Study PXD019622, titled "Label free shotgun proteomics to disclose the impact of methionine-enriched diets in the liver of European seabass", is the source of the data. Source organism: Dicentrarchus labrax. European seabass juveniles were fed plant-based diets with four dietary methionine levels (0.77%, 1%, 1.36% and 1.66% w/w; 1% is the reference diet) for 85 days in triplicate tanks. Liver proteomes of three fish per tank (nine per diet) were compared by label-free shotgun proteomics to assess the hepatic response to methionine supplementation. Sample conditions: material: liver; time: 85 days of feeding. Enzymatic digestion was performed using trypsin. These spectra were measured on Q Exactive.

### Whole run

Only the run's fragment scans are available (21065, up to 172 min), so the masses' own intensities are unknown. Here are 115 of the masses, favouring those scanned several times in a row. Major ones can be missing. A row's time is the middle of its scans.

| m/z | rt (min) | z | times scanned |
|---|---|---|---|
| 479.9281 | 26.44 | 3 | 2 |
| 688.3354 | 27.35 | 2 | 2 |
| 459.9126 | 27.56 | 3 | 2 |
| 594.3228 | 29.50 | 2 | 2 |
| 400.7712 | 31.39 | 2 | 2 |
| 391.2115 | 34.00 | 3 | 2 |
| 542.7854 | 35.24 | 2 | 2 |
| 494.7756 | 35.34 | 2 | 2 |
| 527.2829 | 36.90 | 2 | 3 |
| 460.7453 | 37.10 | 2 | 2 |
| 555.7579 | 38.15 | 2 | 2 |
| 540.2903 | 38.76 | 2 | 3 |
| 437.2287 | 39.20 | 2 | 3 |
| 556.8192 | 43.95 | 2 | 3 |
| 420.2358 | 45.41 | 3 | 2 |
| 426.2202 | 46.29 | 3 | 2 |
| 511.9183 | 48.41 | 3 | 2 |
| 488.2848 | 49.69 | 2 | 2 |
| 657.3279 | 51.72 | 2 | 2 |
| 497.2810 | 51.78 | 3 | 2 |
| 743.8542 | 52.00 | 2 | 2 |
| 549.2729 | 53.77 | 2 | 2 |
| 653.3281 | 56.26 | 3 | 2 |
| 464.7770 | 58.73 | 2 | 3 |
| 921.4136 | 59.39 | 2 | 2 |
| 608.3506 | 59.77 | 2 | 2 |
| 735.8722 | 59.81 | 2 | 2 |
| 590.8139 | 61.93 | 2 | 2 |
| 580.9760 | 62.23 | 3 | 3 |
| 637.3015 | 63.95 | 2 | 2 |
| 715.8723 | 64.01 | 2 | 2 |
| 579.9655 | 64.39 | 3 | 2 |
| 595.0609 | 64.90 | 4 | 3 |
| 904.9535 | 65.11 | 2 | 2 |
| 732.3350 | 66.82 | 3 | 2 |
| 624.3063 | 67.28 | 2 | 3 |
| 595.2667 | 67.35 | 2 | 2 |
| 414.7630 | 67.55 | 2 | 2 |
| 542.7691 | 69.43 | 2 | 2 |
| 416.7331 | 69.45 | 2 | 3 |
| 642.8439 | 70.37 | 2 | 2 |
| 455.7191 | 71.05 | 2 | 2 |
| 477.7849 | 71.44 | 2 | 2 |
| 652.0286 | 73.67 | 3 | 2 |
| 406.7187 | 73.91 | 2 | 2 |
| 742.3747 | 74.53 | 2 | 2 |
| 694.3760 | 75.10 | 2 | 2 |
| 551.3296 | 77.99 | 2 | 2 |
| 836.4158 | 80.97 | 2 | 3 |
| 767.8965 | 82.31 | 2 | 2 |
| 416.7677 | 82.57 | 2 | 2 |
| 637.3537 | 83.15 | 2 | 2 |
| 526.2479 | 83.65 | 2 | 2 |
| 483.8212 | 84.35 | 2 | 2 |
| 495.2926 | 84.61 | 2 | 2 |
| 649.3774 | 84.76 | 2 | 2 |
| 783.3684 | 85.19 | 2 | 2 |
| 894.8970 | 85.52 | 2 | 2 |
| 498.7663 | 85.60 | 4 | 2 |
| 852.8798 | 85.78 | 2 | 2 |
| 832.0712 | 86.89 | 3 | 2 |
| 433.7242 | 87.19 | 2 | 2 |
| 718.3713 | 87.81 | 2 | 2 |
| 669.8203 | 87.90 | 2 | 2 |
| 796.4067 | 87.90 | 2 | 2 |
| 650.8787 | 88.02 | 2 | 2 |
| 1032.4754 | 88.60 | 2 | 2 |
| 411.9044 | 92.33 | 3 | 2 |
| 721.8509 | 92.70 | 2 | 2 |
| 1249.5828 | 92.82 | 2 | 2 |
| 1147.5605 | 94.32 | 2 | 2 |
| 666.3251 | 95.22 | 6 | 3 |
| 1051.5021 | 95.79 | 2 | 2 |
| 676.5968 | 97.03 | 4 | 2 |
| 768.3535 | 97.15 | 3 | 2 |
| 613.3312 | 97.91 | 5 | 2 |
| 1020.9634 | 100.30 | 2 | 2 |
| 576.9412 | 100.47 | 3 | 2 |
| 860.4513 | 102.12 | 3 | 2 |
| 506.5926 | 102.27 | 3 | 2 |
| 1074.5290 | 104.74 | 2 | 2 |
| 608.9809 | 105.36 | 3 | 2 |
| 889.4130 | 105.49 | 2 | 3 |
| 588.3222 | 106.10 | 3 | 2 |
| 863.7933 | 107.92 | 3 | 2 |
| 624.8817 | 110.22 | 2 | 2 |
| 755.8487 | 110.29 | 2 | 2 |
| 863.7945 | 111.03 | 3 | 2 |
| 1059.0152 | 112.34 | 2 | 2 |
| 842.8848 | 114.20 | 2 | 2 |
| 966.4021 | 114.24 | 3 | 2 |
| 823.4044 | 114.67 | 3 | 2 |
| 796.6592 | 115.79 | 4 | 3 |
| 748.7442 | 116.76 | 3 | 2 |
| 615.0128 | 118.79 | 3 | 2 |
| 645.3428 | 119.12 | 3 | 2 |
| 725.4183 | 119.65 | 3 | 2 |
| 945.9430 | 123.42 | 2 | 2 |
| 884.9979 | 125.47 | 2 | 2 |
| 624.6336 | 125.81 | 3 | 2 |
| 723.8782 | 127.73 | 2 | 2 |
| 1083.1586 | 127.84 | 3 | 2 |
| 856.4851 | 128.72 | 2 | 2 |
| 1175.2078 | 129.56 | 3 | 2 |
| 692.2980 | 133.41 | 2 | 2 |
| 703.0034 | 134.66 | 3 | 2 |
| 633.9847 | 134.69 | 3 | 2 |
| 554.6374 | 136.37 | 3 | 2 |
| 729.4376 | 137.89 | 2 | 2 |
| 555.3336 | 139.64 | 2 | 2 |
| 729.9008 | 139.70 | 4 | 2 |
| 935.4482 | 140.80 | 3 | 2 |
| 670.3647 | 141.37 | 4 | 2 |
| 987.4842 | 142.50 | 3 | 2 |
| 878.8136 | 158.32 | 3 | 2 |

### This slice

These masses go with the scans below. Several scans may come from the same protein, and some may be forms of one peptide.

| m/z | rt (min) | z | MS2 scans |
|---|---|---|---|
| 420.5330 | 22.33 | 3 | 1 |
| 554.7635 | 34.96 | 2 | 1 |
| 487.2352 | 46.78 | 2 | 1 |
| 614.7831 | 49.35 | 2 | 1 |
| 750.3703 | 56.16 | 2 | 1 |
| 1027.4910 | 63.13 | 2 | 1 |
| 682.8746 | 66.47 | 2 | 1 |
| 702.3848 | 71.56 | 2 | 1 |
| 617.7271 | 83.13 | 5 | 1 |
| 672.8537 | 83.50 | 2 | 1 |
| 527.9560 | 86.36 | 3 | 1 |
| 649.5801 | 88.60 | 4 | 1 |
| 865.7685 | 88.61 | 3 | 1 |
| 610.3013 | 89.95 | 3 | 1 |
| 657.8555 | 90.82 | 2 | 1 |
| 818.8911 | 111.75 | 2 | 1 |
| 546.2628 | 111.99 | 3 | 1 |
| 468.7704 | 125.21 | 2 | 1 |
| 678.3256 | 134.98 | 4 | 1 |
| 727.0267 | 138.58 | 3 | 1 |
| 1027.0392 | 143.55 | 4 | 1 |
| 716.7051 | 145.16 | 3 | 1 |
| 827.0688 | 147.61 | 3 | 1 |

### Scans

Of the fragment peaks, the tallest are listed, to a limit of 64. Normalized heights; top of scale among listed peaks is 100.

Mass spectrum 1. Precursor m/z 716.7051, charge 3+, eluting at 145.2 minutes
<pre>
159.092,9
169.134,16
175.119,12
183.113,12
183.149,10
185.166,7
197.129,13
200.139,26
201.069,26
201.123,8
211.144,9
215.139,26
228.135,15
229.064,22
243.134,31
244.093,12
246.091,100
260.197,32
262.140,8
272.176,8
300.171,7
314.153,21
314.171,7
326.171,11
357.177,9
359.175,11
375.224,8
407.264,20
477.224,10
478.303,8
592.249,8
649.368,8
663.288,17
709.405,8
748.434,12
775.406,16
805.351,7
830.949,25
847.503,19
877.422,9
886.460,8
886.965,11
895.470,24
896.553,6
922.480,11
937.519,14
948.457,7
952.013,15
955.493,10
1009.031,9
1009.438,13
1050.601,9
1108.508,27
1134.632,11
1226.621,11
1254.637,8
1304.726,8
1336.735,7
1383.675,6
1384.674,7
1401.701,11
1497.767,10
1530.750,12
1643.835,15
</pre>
Candidate sequences:
#1 MNIENEIEAVREELAFLK: 0.99
Protein: Keratin 18b (LOC127372203, A0A8C4E1D4) (or a close relative)
Annotation: 260.197: y2, 407.264: y3, 478.303: y4, 1304.726: y11, 709.405: y12^2, 830.949: y14^2, 895.470: y15^2, 952.013: y16^2, 1009.031: y17^2, 246.091: b2, 359.175: b3, 886.460: y15-H2O^2, 886.965: y15-NH3^2, 229.064: b2-NH3, 314.171: internal IEA, 357.177: internal NIE

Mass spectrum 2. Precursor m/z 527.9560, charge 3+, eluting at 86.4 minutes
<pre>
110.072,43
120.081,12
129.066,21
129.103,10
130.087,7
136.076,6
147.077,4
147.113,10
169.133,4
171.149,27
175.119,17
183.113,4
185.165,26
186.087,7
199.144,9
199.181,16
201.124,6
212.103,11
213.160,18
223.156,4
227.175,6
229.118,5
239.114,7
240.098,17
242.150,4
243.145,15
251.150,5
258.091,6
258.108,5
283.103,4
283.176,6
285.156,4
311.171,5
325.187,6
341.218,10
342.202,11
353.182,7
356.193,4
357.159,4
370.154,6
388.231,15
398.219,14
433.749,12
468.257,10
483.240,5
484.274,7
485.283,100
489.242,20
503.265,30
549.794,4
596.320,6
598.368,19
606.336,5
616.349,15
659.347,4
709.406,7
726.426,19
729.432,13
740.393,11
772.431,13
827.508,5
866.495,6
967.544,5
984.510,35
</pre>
Candidate sequences:
#1 EQIIMTHILPC[Carbamidomethyl]VK: 0.99
Protein: Protein phosphatase 2, regulatory subunit A, beta b (A0A8P4GND2)
Annotation: 147.113: y1, 503.265: y4, 616.349: y5, 729.432: y6, 866.495: y7, 433.749: y7^2, 967.544: y8, 549.794: y9^2, 606.336: y10^2, 258.108: b2, 484.274: b4, 129.103: y1-H2O, 130.087: y1-NH3, 240.098: b2-H2O, 353.182: b3-H2O, 357.159: internal PC[Carbamidomethyl]V, 370.154: internal MTH, 483.240: internal IMTH, 110.072: immonium H
Another precursor seems to contribute: IVEVGQNLQIPGGVR, 3+, precursor 526.97. Ions: 175.119: y1, 213.160: b2, 342.202: b3, 388.231: y4, 485.283: y5, 598.368: y6, 726.426: y7, 740.393: b7

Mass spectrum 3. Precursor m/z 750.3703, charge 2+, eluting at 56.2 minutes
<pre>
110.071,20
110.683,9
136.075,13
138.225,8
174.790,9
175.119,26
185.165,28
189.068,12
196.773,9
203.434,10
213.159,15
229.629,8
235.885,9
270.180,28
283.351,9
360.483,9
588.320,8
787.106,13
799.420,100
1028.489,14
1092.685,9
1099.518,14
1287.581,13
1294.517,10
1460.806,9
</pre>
Candidate sequences:
#1 VLGMANDPNYLHR: 0.90
Protein: Protein phosphatase 2, regulatory subunit A, beta b (A0A8P4GND2)
Annotation: 175.119: y1, 588.320: y4, 799.420: y6, 1028.489: y8, 1099.518: y9, 1287.581: y11, 213.159: b2, 270.180: b3, 185.165: a2, 189.068: internal GM, 110.071: immonium H, 136.075: immonium Y

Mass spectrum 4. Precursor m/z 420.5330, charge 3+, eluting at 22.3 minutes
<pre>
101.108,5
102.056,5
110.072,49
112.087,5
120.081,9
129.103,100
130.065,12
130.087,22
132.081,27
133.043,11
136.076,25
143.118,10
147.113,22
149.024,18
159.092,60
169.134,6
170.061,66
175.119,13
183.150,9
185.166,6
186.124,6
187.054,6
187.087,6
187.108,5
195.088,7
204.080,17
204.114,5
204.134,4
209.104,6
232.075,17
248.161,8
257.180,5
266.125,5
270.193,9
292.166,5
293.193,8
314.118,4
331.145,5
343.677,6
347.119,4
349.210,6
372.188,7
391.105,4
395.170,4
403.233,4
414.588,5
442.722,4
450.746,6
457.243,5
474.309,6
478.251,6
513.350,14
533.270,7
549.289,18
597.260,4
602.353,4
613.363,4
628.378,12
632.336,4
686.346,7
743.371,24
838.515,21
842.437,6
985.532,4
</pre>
Candidate sequences:
#1 WC[Carbamidomethyl]AVGHAETTK: 0.99
Protein: Serotransferrin (C3TVB1)
Annotation: 147.113: y1, 248.161: y2, 349.210: y3, 478.251: y4, 549.289: y5, 686.346: y6, 343.677: y6^2, 743.371: y7, 372.188: y7^2, 842.437: y8, 457.243: y9^2, 347.119: b2, 129.103: y1-H2O, 130.087: y1-NH3, 266.125: internal GHA, 331.145: internal C[Carbamidomethyl]AV, 395.170: internal GHAE, 101.108: immonium K, 102.056: immonium E, 110.072: immonium H, 133.043: immonium C(cam), 159.092: immonium W

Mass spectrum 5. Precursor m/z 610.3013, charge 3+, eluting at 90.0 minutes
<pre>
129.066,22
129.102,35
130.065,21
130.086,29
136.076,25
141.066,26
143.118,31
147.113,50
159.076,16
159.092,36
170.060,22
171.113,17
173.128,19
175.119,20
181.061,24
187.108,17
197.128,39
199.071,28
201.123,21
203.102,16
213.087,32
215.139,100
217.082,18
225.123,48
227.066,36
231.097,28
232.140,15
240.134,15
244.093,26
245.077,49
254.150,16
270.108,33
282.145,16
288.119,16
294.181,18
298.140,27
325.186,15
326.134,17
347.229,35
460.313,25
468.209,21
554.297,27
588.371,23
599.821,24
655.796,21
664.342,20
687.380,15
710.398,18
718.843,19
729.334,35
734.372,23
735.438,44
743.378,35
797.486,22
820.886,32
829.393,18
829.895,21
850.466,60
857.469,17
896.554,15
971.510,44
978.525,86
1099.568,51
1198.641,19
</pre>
Candidate sequences:
#1 EDVGTEVQNFRPYFK: 0.99
Protein: Peroxiredoxin-like 2A (DLA_Ib05040, E6ZHX8)
Annotation: 147.113: y1, 294.181: y2, 554.297: y4, 710.398: y5, 857.469: y6, 971.510: y7, 1099.568: y8, 1198.641: y9, 599.821: y9^2, 664.342: y10^2, 743.378: y12^2, 245.077: b2, 129.102: y1-H2O, 130.086: y1-NH3, 734.372: y12-H2O^2, 227.066: b2-H2O, 326.134: b3-H2O, 217.082: a2, 270.108: internal GTE-H2O, 288.119: internal GTE, 136.076: immonium Y
Another precursor seems to contribute: ELGADFQLTVK, 2+, precursor 610.83. Ions: 347.229: y3, 460.313: y4, 588.371: y5, 735.438: y6, 850.466: y7, 978.525: y9

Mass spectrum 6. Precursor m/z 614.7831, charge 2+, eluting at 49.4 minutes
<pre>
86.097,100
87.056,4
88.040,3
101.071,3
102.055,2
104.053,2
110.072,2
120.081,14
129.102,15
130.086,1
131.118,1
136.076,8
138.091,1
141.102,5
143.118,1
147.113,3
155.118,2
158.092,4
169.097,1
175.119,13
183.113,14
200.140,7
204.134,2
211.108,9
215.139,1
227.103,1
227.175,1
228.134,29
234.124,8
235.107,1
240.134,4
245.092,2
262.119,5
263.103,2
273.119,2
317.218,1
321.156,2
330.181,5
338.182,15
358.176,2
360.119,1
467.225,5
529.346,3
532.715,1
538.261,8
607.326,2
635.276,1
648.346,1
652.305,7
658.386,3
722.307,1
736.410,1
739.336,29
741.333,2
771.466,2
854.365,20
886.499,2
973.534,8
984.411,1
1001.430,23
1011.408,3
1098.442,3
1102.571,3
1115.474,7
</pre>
Candidate sequences:
#1 INFDSNAEYR: 0.99
Protein: Succinate--CoA ligase [ADP-forming] subunit beta, mitochondrial (SUCLA2, A0A8C4GYK2)
Annotation: 175.119: y1, 338.182: y2, 467.225: y3, 538.261: y4, 652.305: y5, 739.336: y6, 854.365: y7, 1001.430: y8, 1115.474: y9, 228.134: b2, 158.092: y1-NH3, 321.156: y2-NH3, 635.276: y5-NH3, 722.307: y6-NH3, 984.411: y8-NH3, 1098.442: y9-NH3, 211.108: b2-NH3, 358.176: b3-NH3, 200.140: a2, 234.124: internal NF-CO, 235.107: internal FD-CO, 262.119: internal NF, 263.103: internal FD, 273.119: internal SNA, 86.097: immonium L/I, 87.056: immonium N, 88.040: immonium D, 102.055: immonium E, 120.081: immonium F, 136.076: immonium Y

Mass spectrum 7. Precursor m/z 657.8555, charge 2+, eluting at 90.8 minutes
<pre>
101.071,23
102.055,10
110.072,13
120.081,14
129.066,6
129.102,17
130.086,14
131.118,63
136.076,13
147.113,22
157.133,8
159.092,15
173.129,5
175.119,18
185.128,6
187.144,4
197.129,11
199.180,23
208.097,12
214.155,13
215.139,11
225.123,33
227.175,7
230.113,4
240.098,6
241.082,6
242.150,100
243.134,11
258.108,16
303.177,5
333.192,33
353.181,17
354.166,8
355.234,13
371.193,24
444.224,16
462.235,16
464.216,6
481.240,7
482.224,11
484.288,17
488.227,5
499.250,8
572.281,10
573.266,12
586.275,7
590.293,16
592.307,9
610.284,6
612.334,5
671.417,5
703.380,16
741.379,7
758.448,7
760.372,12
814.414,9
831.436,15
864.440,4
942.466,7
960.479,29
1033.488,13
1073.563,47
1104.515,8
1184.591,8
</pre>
Candidate sequences:
#1 IQLEQLQEWK: 0.99
Protein: Dynactin subunit 1 (LOC127379281, A0A8C4EDC8)
Annotation: 147.113: y1, 333.192: y2, 462.235: y3, 590.293: y4, 703.380: y5, 831.436: y6, 960.479: y7, 1073.563: y8, 242.150: b2, 355.234: b3, 612.334: b5, 129.102: y1-H2O, 130.086: y1-NH3, 444.224: y3-H2O, 572.281: y4-H2O, 573.266: y4-NH3, 814.414: y6-NH3, 942.466: y7-H2O, 1184.591: y9-NH3, 592.307: y9-H2O^2, 225.123: b2-NH3, 214.155: a2, 215.139: internal LE-CO, 230.113: internal EQ-CO, 240.098: internal EQ-H2O, 243.134: internal LE, 258.108: internal EQ, 353.181: internal QLE-H2O, 371.193: internal QLE, 499.250: internal QLEQ, 101.071: immonium Q, 102.055: immonium E, 159.092: immonium W

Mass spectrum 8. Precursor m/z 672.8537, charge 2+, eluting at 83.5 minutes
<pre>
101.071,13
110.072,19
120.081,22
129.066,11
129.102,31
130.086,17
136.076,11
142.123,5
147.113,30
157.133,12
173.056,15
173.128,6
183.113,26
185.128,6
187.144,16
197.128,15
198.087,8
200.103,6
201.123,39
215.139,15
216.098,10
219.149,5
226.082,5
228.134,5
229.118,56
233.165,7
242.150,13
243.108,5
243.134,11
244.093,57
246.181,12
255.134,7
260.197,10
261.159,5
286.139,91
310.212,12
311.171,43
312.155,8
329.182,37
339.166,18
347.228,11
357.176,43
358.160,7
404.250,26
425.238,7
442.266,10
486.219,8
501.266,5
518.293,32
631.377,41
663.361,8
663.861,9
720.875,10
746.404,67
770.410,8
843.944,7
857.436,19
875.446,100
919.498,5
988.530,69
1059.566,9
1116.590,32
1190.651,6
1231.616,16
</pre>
Candidate sequences:
#1 LDGALEDLNGSLK: 0.99
Protein: glutathione transferase (gstt1b, A0A8P4KIW5)
Annotation: 147.113: y1, 260.197: y2, 347.228: y3, 404.250: y4, 518.293: y5, 631.377: y6, 746.404: y7, 875.446: y8, 988.530: y9, 1059.566: y10, 1116.590: y11, 1231.616: y12, 229.118: b2, 286.139: b3, 357.176: b4, 129.102: y1-H2O, 130.086: y1-NH3, 501.266: y5-NH3, 857.436: y8-H2O, 339.166: b4-H2O, 201.123: a2, 329.182: a4, 101.071: internal GA-CO, 129.066: internal GA, 157.133: internal AL-CO, 173.056: internal DG, 185.128: internal AL, 215.139: internal LE-CO, 228.134: internal LN, 242.150: internal GAL, 243.134: internal LE, 244.093: internal DGA, 358.160: internal LED

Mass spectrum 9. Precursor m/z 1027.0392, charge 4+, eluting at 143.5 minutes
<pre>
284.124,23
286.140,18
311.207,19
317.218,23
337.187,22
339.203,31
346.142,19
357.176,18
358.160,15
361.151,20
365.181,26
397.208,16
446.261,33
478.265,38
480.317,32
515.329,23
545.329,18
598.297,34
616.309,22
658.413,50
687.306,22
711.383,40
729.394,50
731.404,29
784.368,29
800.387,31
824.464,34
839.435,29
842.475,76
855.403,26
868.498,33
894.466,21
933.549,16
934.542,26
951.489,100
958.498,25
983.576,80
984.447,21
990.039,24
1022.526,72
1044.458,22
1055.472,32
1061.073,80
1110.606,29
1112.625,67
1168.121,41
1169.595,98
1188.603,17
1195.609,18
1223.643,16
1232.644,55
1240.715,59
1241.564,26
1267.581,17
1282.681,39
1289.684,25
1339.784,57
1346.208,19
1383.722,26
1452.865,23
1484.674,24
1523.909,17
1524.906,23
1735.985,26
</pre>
Candidate sequences:
#1 SFQGPVLIGSSQGGVNIEDVAAENPDAIVKEPIDIVEGIK: 0.99
Protein: Succinate--CoA ligase [ADP-forming] subunit beta, mitochondrial (SUCLA2, A0A8C4GYK2)
Annotation: 317.218: y3, 446.261: y4, 545.329: y5, 658.413: y6, 983.576: y9, 1112.625: y10, 1240.715: y11, 1339.784: y12, 1452.865: y13, 1523.909: y14, 1735.985: y16, 868.498: y16^2, 990.039: y18^2, 1061.073: y20^2, 1110.606: y21^2, 1168.121: y22^2, 1232.644: y23^2, 1346.208: y25^2, 616.309: b6, 729.394: b7, 842.475: b8, 1223.643: y23-H2O^2, 346.142: b3-NH3, 598.297: b6-H2O, 711.383: b7-H2O, 824.464: b8-H2O, 284.124: internal PDA, 286.140: internal DVA, 357.176: internal NIE, 358.160: internal IED, 397.208: internal PDAI, 480.317: internal PVLIG, 1524.906: y14 isotope

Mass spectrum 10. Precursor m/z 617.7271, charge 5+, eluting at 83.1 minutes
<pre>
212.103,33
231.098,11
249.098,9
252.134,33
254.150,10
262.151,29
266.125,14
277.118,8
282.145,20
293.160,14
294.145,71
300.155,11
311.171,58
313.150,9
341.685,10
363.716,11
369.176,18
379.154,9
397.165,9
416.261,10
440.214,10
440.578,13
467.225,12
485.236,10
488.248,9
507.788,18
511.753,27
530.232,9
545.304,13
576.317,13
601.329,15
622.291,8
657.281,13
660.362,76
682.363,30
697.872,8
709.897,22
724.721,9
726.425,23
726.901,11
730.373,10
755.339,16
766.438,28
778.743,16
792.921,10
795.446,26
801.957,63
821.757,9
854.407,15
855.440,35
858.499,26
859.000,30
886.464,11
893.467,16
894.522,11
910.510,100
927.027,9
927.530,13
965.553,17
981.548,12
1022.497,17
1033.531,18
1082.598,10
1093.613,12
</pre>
Candidate sequences:
#1 NPVPITEYASC[Carbamidomethyl]HLALVPAHAVVTRPESR: 0.99
Protein: Serotransferrin (C3TVB1)
Annotation: 262.151: y2, 488.248: y4, 507.788: y9^2, 576.317: y10^2, 660.362: y12^2, 440.578: y12^3, 709.897: y13^2, 766.438: y14^2, 801.957: y15^2, 858.499: y16^2, 927.027: y17^2, 778.743: y21^3, 821.757: y22^3, 855.440: y23^3, 212.103: b2, 311.171: b3, 293.160: b3-H2O, 294.145: b3-NH3, 231.098: internal TE, 859.000: y16^2 isotope, 927.530: y17^2 isotope
Another precursor seems to contribute: TVFGVEPDLTR, 2+, precursor 617.33. Ions: 601.329: y5, 730.373: b7, 886.464: y8, 1033.531: y9

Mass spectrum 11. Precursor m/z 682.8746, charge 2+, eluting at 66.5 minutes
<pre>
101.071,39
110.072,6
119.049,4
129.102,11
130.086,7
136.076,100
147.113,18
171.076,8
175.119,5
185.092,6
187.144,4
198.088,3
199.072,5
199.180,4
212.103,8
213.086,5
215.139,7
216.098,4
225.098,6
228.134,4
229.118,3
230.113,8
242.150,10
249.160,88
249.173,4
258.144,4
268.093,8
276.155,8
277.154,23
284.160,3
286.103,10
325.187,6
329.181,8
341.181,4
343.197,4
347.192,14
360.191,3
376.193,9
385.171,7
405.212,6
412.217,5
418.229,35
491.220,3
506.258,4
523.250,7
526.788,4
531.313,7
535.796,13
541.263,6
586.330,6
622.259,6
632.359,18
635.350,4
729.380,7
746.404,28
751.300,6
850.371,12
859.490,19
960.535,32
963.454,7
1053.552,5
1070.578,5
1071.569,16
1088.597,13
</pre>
Candidate sequences:
#1 YLQTLNTIAAEK: 0.99
Protein: Stomatin (stom, A0A8P4GFI2)
Annotation: 147.113: y1, 276.155: y2, 347.192: y3, 418.229: y4, 531.313: y5, 632.359: y6, 746.404: y7, 859.490: y8, 960.535: y9, 1088.597: y10, 277.154: b2, 405.212: b3, 506.258: b4, 129.102: y1-H2O, 130.086: y1-NH3, 258.144: y2-H2O, 329.181: y3-H2O, 729.380: y7-NH3, 1070.578: y10-H2O, 535.796: y10-H2O^2, 249.160: a2, 187.144: internal TL-CO, 198.088: internal NT-H2O, 212.103: internal QT-H2O, 215.139: internal TL, 216.098: internal NT, 228.134: internal LN, 230.113: internal QT, 242.150: internal LQ, 325.187: internal LQT-H2O, 343.197: internal LQT, 101.071: immonium Q, 136.076: immonium Y

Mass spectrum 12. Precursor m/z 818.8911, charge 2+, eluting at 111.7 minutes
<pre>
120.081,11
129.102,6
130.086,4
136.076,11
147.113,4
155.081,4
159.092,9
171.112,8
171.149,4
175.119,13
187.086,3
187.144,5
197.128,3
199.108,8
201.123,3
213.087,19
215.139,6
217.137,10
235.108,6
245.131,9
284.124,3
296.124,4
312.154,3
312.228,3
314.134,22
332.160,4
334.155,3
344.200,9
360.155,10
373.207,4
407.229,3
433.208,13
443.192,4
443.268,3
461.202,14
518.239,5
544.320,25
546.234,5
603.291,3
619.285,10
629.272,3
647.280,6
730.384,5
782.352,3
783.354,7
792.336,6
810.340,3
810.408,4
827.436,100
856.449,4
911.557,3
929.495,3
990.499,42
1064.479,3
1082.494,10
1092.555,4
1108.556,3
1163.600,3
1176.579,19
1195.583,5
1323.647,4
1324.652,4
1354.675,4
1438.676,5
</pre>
Candidate sequences:
#1 TPDFWYPADLQQR: 0.99
Protein: glutathione transferase (gstt1b, A0A8P4KIW5)
Annotation: 175.119: y1, 544.320: y4, 730.384: y6, 827.436: y7, 990.499: y8, 1176.579: y9, 1323.647: y10, 1438.676: y11, 199.108: b2, 314.134: b3, 461.202: b4, 647.280: b5, 810.340: b6, 810.408: y7-NH3, 296.124: b3-H2O, 443.192: b4-H2O, 629.272: b5-H2O, 792.336: b6-H2O, 171.112: a2, 433.208: a4, 619.285: a5, 782.352: a6, 213.087: internal PD, 284.124: internal PAD, 332.160: internal YPA, 334.155: internal FW, 360.155: internal PDF, 518.239: internal WYPA, 546.234: internal PDFW, 120.081: immonium F, 136.076: immonium Y, 159.092: immonium W, 1324.652: y10 isotope

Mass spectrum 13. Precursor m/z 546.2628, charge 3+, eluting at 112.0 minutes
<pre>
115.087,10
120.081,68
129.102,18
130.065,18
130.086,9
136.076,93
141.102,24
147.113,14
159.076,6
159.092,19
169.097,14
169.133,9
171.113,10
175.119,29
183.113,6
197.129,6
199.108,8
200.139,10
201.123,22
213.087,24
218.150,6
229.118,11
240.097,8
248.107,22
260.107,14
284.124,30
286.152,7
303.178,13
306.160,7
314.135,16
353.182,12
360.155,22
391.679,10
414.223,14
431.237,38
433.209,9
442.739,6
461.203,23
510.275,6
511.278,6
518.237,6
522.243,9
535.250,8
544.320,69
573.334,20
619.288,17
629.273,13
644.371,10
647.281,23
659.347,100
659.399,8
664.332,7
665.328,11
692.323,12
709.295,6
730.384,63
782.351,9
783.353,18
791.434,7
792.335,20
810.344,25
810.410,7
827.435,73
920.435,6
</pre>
The same neutral mass as scan 12, at another charge and at about the same time. Shared peaks include scan 12's b3, b4, b5, b6, y1, y4, y6 and y7.
Candidate sequences:
#1 TPDFWYPADLQQR: 0.99
Protein: glutathione transferase (gstt1b, A0A8P4KIW5)
Annotation: 175.119: y1, 303.178: y2, 431.237: y3, 544.320: y4, 659.347: y5, 730.384: y6, 827.435: y7, 414.223: y7^2, 199.108: b2, 314.135: b3, 461.203: b4, 647.281: b5, 810.344: b6, 286.152: y2-NH3, 810.410: y7-NH3, 629.273: b5-H2O, 792.335: b6-H2O, 171.113: a2, 433.209: a4, 619.288: a5, 782.351: a6, 141.102: internal PA-CO, 169.097: internal PA, 201.123: internal DL-CO, 213.087: internal PD, 229.118: internal DL, 284.124: internal PAD, 360.155: internal PDF, 518.237: internal WYPA, 709.295: internal PDFWY, 120.081: immonium F, 136.076: immonium Y, 159.092: immonium W

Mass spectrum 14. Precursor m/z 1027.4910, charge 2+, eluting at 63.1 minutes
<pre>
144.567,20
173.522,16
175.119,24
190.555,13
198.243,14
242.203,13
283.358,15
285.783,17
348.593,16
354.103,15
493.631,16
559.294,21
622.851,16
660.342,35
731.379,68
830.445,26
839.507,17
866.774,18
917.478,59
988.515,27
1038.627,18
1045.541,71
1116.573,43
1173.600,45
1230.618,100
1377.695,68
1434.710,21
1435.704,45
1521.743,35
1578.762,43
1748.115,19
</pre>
Candidate sequences:
#1 LSSGMGSGFGGAGASVATGGGAAAR: 0.99
Protein: Keratin 18b (LOC127372203, A0A8C4E1D4) (or a close relative)
Annotation: 175.119: y1, 559.294: y7, 660.342: y8, 731.379: y9, 830.445: y10, 917.478: y11, 988.515: y12, 1045.541: y13, 1116.573: y14, 1173.600: y15, 1230.618: y16, 1377.695: y17, 1434.710: y18, 1521.743: y19, 1578.762: y20

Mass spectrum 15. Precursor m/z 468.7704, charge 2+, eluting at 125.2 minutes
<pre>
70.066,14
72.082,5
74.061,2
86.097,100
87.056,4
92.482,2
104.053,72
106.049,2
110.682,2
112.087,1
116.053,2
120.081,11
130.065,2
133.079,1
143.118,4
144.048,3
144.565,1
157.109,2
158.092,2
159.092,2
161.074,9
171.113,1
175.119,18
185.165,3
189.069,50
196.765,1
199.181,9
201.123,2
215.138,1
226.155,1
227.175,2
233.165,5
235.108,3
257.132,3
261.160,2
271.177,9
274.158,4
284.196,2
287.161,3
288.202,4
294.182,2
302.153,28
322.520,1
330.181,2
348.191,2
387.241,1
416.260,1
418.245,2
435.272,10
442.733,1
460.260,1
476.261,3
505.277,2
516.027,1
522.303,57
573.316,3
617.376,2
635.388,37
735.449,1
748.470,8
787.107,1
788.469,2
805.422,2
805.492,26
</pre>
Candidate sequences:
#1 MGLLSFLR: 0.98
Protein: Peroxiredoxin-like 2A (DLA_Ib05040, E6ZHX8)
Annotation: 175.119: y1, 288.202: y2, 435.272: y3, 522.303: y4, 635.388: y5, 748.470: y6, 805.492: y7, 189.069: b2, 302.153: b3, 157.109: y1-H2O, 158.092: y1-NH3, 271.177: y2-NH3, 418.245: y3-NH3, 505.277: y4-NH3, 617.376: y5-H2O, 788.469: y7-NH3, 161.074: a2, 274.158: a3, 460.260: precursor-NH3^2, 143.118: internal GL-CO, 171.113: internal GL, 199.181: internal LL-CO, 201.123: internal LS, 227.175: internal LL, 233.165: internal FL-CO, 235.108: internal SF, 261.160: internal FL, 284.196: internal GLL, 330.181: internal LSF-H2O, 348.191: internal LSF, 86.097: immonium L/I, 104.053: immonium M, 112.087: immonium R-NH3, 120.081: immonium F

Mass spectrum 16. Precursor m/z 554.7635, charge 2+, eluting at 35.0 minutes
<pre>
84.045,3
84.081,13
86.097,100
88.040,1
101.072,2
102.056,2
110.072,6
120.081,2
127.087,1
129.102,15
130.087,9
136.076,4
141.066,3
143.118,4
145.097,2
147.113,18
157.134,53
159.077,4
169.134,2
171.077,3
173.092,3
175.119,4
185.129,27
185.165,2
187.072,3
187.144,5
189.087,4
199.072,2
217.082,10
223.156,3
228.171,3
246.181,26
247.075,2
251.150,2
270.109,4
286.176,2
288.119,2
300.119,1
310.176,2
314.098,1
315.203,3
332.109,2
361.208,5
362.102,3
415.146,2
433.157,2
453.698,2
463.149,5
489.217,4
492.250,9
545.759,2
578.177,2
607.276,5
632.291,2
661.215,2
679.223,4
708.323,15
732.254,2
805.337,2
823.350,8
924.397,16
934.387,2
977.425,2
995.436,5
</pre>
Candidate sequences:
#1 LATDTDMDVK: 0.99
Protein: Protein phosphatase 2, regulatory subunit A, beta b (A0A8P4GND2)
Annotation: 147.113: y1, 246.181: y2, 361.208: y3, 492.250: y4, 607.276: y5, 708.323: y6, 823.350: y7, 924.397: y8, 995.436: y9, 185.129: b2, 286.176: b3, 129.102: y1-H2O, 130.087: y1-NH3, 228.171: y2-H2O, 805.337: y7-H2O, 453.698: y8-H2O^2, 977.425: y9-H2O, 489.217: y9-H2O^2, 157.134: a2, 545.759: precursor-H2O^2, 145.097: internal AT-CO, 173.092: internal AT, 189.087: internal TD-CO, 199.072: internal TD-H2O, 217.082: internal TD, 247.075: internal DM, 270.109: internal ATD-H2O, 288.119: internal ATD, 314.098: internal DTD-H2O, 332.109: internal DTD, 362.102: internal DMD, 433.157: internal TDTD, 463.149: internal DTDM, 84.081: immonium K-NH3, 86.097: immonium L/I, 88.040: immonium D

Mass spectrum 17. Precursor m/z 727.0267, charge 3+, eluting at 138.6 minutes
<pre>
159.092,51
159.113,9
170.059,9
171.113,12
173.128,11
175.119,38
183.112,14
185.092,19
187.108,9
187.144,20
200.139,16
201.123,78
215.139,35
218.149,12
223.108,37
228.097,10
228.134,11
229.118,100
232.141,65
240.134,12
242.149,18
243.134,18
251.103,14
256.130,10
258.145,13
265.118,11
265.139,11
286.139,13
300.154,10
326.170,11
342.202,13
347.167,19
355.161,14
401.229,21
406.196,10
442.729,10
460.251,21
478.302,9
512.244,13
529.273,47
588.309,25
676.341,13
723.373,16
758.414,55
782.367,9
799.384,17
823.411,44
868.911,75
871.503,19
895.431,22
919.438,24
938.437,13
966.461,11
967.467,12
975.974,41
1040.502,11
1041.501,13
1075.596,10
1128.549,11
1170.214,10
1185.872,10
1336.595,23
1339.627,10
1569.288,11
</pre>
Candidate sequences:
#1 VELTPFRPWDDFFPGAER: 0.99
Protein: PRA1 family protein (arl6ip5a, A0A8C4ILX2)
Annotation: 175.119: y1, 529.273: y5, 265.139: y5^2, 676.341: y6, 823.411: y7, 938.437: y8, 1336.595: y11, 868.911: y14^2, 919.438: y15^2, 975.974: y16^2, 1040.502: y17^2, 229.118: b2, 342.202: b3, 512.244: y5-NH3, 967.467: y16-NH3^2, 1339.627: b11-NH3, 201.123: a2, 187.144: internal LT-CO, 215.139: internal LT, 243.134: internal EL, 355.161: internal PGAE, 401.229: internal PFR, 799.384: internal PFRPWD, 159.092: immonium W

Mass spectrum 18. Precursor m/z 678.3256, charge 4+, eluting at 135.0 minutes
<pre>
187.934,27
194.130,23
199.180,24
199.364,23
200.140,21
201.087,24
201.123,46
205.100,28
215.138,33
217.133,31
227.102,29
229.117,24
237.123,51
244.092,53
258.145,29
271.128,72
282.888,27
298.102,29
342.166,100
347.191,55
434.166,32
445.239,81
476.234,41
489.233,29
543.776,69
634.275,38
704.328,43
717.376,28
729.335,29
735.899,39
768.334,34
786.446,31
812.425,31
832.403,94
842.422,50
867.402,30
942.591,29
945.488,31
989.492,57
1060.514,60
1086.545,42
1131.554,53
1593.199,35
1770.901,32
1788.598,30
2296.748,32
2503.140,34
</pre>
Candidate sequences:
#1 KEKEFEETMDALQADIDQLEAEK: 0.90
Protein: Dynactin subunit 1 (LOC127379281, A0A8C4EDC8)
Annotation: 347.191: y3, 476.234: y4, 717.376: y6, 832.403: y7, 945.488: y8, 1060.514: y9, 1131.554: y10, 258.145: b2, 634.275: b10^2

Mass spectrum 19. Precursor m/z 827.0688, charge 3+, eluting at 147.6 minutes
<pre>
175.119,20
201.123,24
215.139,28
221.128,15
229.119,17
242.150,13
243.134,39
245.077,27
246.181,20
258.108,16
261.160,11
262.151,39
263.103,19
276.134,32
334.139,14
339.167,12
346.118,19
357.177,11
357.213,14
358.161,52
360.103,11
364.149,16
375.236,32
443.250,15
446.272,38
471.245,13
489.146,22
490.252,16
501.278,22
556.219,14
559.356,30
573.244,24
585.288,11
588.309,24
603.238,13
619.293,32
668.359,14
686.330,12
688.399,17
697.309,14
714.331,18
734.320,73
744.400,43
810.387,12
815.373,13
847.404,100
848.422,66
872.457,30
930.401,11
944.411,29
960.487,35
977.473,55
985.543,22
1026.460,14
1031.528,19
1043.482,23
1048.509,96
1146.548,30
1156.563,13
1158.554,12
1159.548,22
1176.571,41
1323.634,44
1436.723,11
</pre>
Candidate sequences:
#1 INC[Carbamidomethyl]GQIEEVIFQAEC[Carbamidomethyl]ELALSR: 0.99
Protein: NADH dehydrogenase [ubiquinone] 1 alpha subcomplex subunit 5 (A0A8C4GMK3)
Annotation: 175.119: y1, 262.151: y2, 375.236: y3, 446.272: y4, 559.356: y5, 688.399: y6, 848.422: y7, 977.473: y8, 1048.509: y9, 1176.571: y10, 1323.634: y11, 1436.723: y12, 573.244: b5, 686.330: b6, 815.373: b7, 944.411: b8, 1043.482: b9, 1156.563: b10, 1158.554: y10-H2O, 1159.548: y10-NH3, 556.219: b5-NH3, 1026.460: b9-NH3, 201.123: internal LS, 215.139: internal IE-CO, 229.119: internal EV, 242.150: internal QI, 243.134: internal IE, 261.160: internal IF, 276.134: internal FQ, 346.118: internal C[Carbamidomethyl]GQ, 358.161: internal EEV, 471.245: internal IEEV

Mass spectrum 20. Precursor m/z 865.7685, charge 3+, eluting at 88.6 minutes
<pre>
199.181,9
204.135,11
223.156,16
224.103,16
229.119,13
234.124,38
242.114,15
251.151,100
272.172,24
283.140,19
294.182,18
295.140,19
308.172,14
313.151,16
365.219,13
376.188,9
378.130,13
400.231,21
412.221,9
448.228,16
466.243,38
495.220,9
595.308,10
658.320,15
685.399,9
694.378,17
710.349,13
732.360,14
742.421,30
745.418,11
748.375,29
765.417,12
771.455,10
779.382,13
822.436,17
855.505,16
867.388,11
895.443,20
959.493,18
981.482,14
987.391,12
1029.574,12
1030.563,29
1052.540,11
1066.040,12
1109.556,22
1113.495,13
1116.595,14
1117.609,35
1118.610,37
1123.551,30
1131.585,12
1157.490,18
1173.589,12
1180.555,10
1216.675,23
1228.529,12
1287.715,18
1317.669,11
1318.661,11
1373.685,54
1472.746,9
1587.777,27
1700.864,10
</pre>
Candidate sequences:
#1 LHGGTPANFLDVGGGATAHQVTEAFK: 0.99
Protein: Succinate--CoA ligase [ADP-forming] subunit beta, mitochondrial (SUCLA2, A0A8C4GYK2)
Annotation: 294.182: y2, 365.219: y3, 595.308: y5, 694.378: y6, 822.436: y7, 959.493: y8, 1131.585: y10, 1373.685: y14, 1472.746: y15, 1587.777: y16, 1700.864: y17, 981.482: y19^2, 251.151: b2, 308.172: b3, 466.243: b5, 748.375: b8, 895.443: b9, 448.228: b9^2, 1123.551: b11, 1318.661: b14-H2O, 223.156: a2, 229.119: internal LD, 283.140: internal PAN, 313.151: internal GGTP, 376.188: internal FLD, 658.320: internal PANFLD

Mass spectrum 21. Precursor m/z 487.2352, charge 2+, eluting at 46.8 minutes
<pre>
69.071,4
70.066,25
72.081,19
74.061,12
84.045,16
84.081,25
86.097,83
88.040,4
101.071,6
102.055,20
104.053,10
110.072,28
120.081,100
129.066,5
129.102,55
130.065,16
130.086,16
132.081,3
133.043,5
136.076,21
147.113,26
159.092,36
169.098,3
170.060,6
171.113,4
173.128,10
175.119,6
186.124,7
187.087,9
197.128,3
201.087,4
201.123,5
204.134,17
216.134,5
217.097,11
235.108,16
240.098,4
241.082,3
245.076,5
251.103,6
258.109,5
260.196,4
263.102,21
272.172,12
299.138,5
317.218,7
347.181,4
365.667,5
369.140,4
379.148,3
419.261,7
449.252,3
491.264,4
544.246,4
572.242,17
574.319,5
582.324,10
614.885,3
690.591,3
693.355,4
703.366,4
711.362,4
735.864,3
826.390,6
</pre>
Candidate sequences: no confident match

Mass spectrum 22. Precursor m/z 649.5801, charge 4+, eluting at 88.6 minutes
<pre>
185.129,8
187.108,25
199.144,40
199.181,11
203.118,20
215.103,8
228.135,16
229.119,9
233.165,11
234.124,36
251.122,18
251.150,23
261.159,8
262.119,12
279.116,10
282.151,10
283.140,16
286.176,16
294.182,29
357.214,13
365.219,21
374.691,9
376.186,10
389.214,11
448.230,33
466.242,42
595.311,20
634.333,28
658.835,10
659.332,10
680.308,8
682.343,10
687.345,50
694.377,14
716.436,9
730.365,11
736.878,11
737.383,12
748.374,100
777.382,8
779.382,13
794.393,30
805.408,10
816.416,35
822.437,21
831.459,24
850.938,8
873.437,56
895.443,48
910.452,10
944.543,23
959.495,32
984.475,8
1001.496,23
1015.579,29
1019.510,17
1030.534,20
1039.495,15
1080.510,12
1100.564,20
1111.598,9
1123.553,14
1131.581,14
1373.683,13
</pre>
The same neutral mass as scan 20, in a different charge state and at about the same time. Shared peaks include that scan's y2, y3, y5, y6, y7, y8, y10 and y14.
Candidate sequences:
#1 LHGGTPANFLDVGGGATAHQVTEAFK: 0.99
Protein: Succinate--CoA ligase [ADP-forming] subunit beta, mitochondrial (SUCLA2, A0A8C4GYK2)
Annotation: 294.182: y2, 365.219: y3, 595.311: y5, 694.377: y6, 822.437: y7, 959.495: y8, 1030.534: y9, 1131.581: y10, 658.835: y13^2, 1373.683: y14, 687.345: y14^2, 736.878: y15^2, 794.393: y16^2, 850.938: y17^2, 251.150: b2, 466.242: b5, 282.151: b6^2, 634.333: b7, 748.374: b8, 374.691: b8^2, 895.443: b9, 448.230: b9^2, 1123.553: b11, 805.408: y7-NH3, 730.365: b8-H2O, 187.108: internal DV-CO, 215.103: internal DV, 228.135: internal QV, 229.119: internal LD, 233.165: internal FL-CO, 234.124: internal NF-CO, 261.159: internal FL, 262.119: internal NF, 283.140: internal PAN, 376.186: internal FLD, 659.332: y13^2 isotope, 737.383: y15^2 isotope

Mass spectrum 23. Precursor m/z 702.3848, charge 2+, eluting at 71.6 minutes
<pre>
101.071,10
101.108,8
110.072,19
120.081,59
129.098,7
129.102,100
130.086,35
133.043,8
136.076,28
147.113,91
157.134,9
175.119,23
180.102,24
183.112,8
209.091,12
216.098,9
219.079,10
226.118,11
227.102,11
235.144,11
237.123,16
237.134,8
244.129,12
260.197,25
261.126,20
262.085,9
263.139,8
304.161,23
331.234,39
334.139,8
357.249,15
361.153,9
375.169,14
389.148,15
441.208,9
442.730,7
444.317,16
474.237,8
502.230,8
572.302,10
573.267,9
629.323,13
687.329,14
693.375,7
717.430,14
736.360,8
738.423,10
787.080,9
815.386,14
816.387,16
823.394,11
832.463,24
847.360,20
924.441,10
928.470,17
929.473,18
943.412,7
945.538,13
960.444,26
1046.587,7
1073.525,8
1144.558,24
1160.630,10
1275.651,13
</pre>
Candidate sequences:
#1 KDNTIDC[Carbamidomethyl]IIAIK: 0.99
Protein: Serotransferrin (C3TVB1)
Annotation: 147.113: y1, 260.197: y2, 331.234: y3, 444.317: y4, 717.430: y6, 832.463: y7, 945.538: y8, 1046.587: y9, 1160.630: y10, 1275.651: y11, 244.129: b2, 572.302: b5, 687.329: b6, 847.360: b7, 960.444: b8, 1073.525: b9, 1144.558: b10, 629.323: b11^2, 129.102: y1-H2O, 130.086: y1-NH3, 226.118: b2-H2O, 227.102: b2-NH3, 441.208: b4-H2O, 943.412: b8-NH3, 101.108: a1, 693.375: precursor-H2O^2, 216.098: internal NT, 389.148: internal IDC[Carbamidomethyl], 502.230: internal IDC[Carbamidomethyl]I, 133.043: immonium C(cam)
Another precursor seems to contribute: IM[Oxidation]NVIGEPIDER, 2+, precursor 701.36. Ions: 175.119: y1, 261.126: b2, 304.161: y2, 375.169: b3, 474.237: b4, 815.386: y7, 928.470: y8

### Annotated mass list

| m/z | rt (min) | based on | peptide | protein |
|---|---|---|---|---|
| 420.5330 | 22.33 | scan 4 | WC[Carbamidomethyl]AVGHAETTK | Serotransferrin (C3TVB1) |
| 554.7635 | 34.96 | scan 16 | LATDTDMDVK | Protein phosphatase 2, regulatory subunit A, beta b (A0A8P4GND2) |
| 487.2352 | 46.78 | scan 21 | unlabelled | - |
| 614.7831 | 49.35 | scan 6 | INFDSNAEYR | SUCLA2 |
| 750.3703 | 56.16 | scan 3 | VLGMANDPNYLHR | Protein phosphatase 2, regulatory subunit A, beta b (A0A8P4GND2) |
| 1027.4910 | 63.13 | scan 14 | LSSGMGSGFGGAGASVATGGGAAAR | Keratin 18b (A0A8C4E1D4) (or a close relative) |
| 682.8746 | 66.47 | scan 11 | YLQTLNTIAAEK | stom |
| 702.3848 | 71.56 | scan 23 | KDNTIDC[Carbamidomethyl]IIAIK | Serotransferrin (C3TVB1) |
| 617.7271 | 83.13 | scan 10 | NPVPITEYASC[Carbamidomethyl]HLALVPAHAVVTRPESR | Serotransferrin (C3TVB1) |
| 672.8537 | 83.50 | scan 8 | LDGALEDLNGSLK | gstt1b |
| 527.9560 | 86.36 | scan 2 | EQIIMTHILPC[Carbamidomethyl]VK | Protein phosphatase 2, regulatory subunit A, beta b (A0A8P4GND2) |
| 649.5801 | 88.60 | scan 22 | LHGGTPANFLDVGGGATAHQVTEAFK | SUCLA2 |
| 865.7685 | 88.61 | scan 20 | LHGGTPANFLDVGGGATAHQVTEAFK | SUCLA2 |
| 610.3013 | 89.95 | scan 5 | EDVGTEVQNFRPYFK | Peroxiredoxin-like 2A (E6ZHX8) |
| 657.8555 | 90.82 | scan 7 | IQLEQLQEWK | Dynactin subunit 1 (A0A8C4EDC8) |
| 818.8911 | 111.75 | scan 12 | TPDFWYPADLQQR | gstt1b |
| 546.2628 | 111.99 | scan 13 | TPDFWYPADLQQR | gstt1b |
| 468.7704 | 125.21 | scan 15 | MGLLSFLR | Peroxiredoxin-like 2A (E6ZHX8) |
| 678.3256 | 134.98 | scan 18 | KEKEFEETMDALQADIDQLEAEK | Dynactin subunit 1 (A0A8C4EDC8) |
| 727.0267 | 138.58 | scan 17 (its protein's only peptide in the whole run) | VELTPFRPWDDFFPGAER | arl6ip5a (rests on one peptide) |
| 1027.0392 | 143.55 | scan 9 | SFQGPVLIGSSQGGVNIEDVAAENPDAIVKEPIDIVEGIK | SUCLA2 |
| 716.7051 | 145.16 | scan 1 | MNIENEIEAVREELAFLK | Keratin 18b (A0A8C4E1D4) (or a close relative) |
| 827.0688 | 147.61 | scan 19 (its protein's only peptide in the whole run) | INC[Carbamidomethyl]GQIEEVIFQAEC[Carbamidomethyl]ELALSR | NADH dehydrogenase [ubiquinone] 1 alpha subcomplex subunit 5 (A0A8C4GMK3) (rests on one peptide) |

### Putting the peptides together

- Scans 1 and 14: 2 peptides of Keratin 18b (LOC127372203, A0A8C4E1D4). These scans cover residues 64-88 and 210-227 of its 415 residues.
- Scans 2, 3 and 16: 3 peptides of Protein phosphatase 2, regulatory subunit A, beta b (A0A8P4GND2). These scans cover residues 375-387, 542-554 and 623-632 of its 645 residues.
- Scans 4, 10 and 23: 3 peptides of Serotransferrin (C3TVB1). These scans cover residues 52-63, 343-353 and 574-601 of its 691 residues.
- Scans 5 and 15: 2 peptides of Peroxiredoxin-like 2A (DLA_Ib05040, E6ZHX8). These scans cover residues 108-122 and 141-148 of its 222 residues.
- Scans 6, 9, 20 and 22: 3 peptides of Succinate--CoA ligase [ADP-forming] subunit beta, mitochondrial (SUCLA2, A0A8C4GYK2). These scans cover residues 143-182, 242-251 and 304-329 of its 430 residues.
- Scans 7 and 18: 2 peptides of Dynactin subunit 1 (LOC127379281, A0A8C4EDC8). These scans cover residues 229-238 and 983-1005 of its 1246 residues.
- Scans 8, 12 and 13: 2 peptides of glutathione transferase (gstt1b, A0A8P4KIW5). These scans cover residues 80-92 and 133-145 of its 241 residues.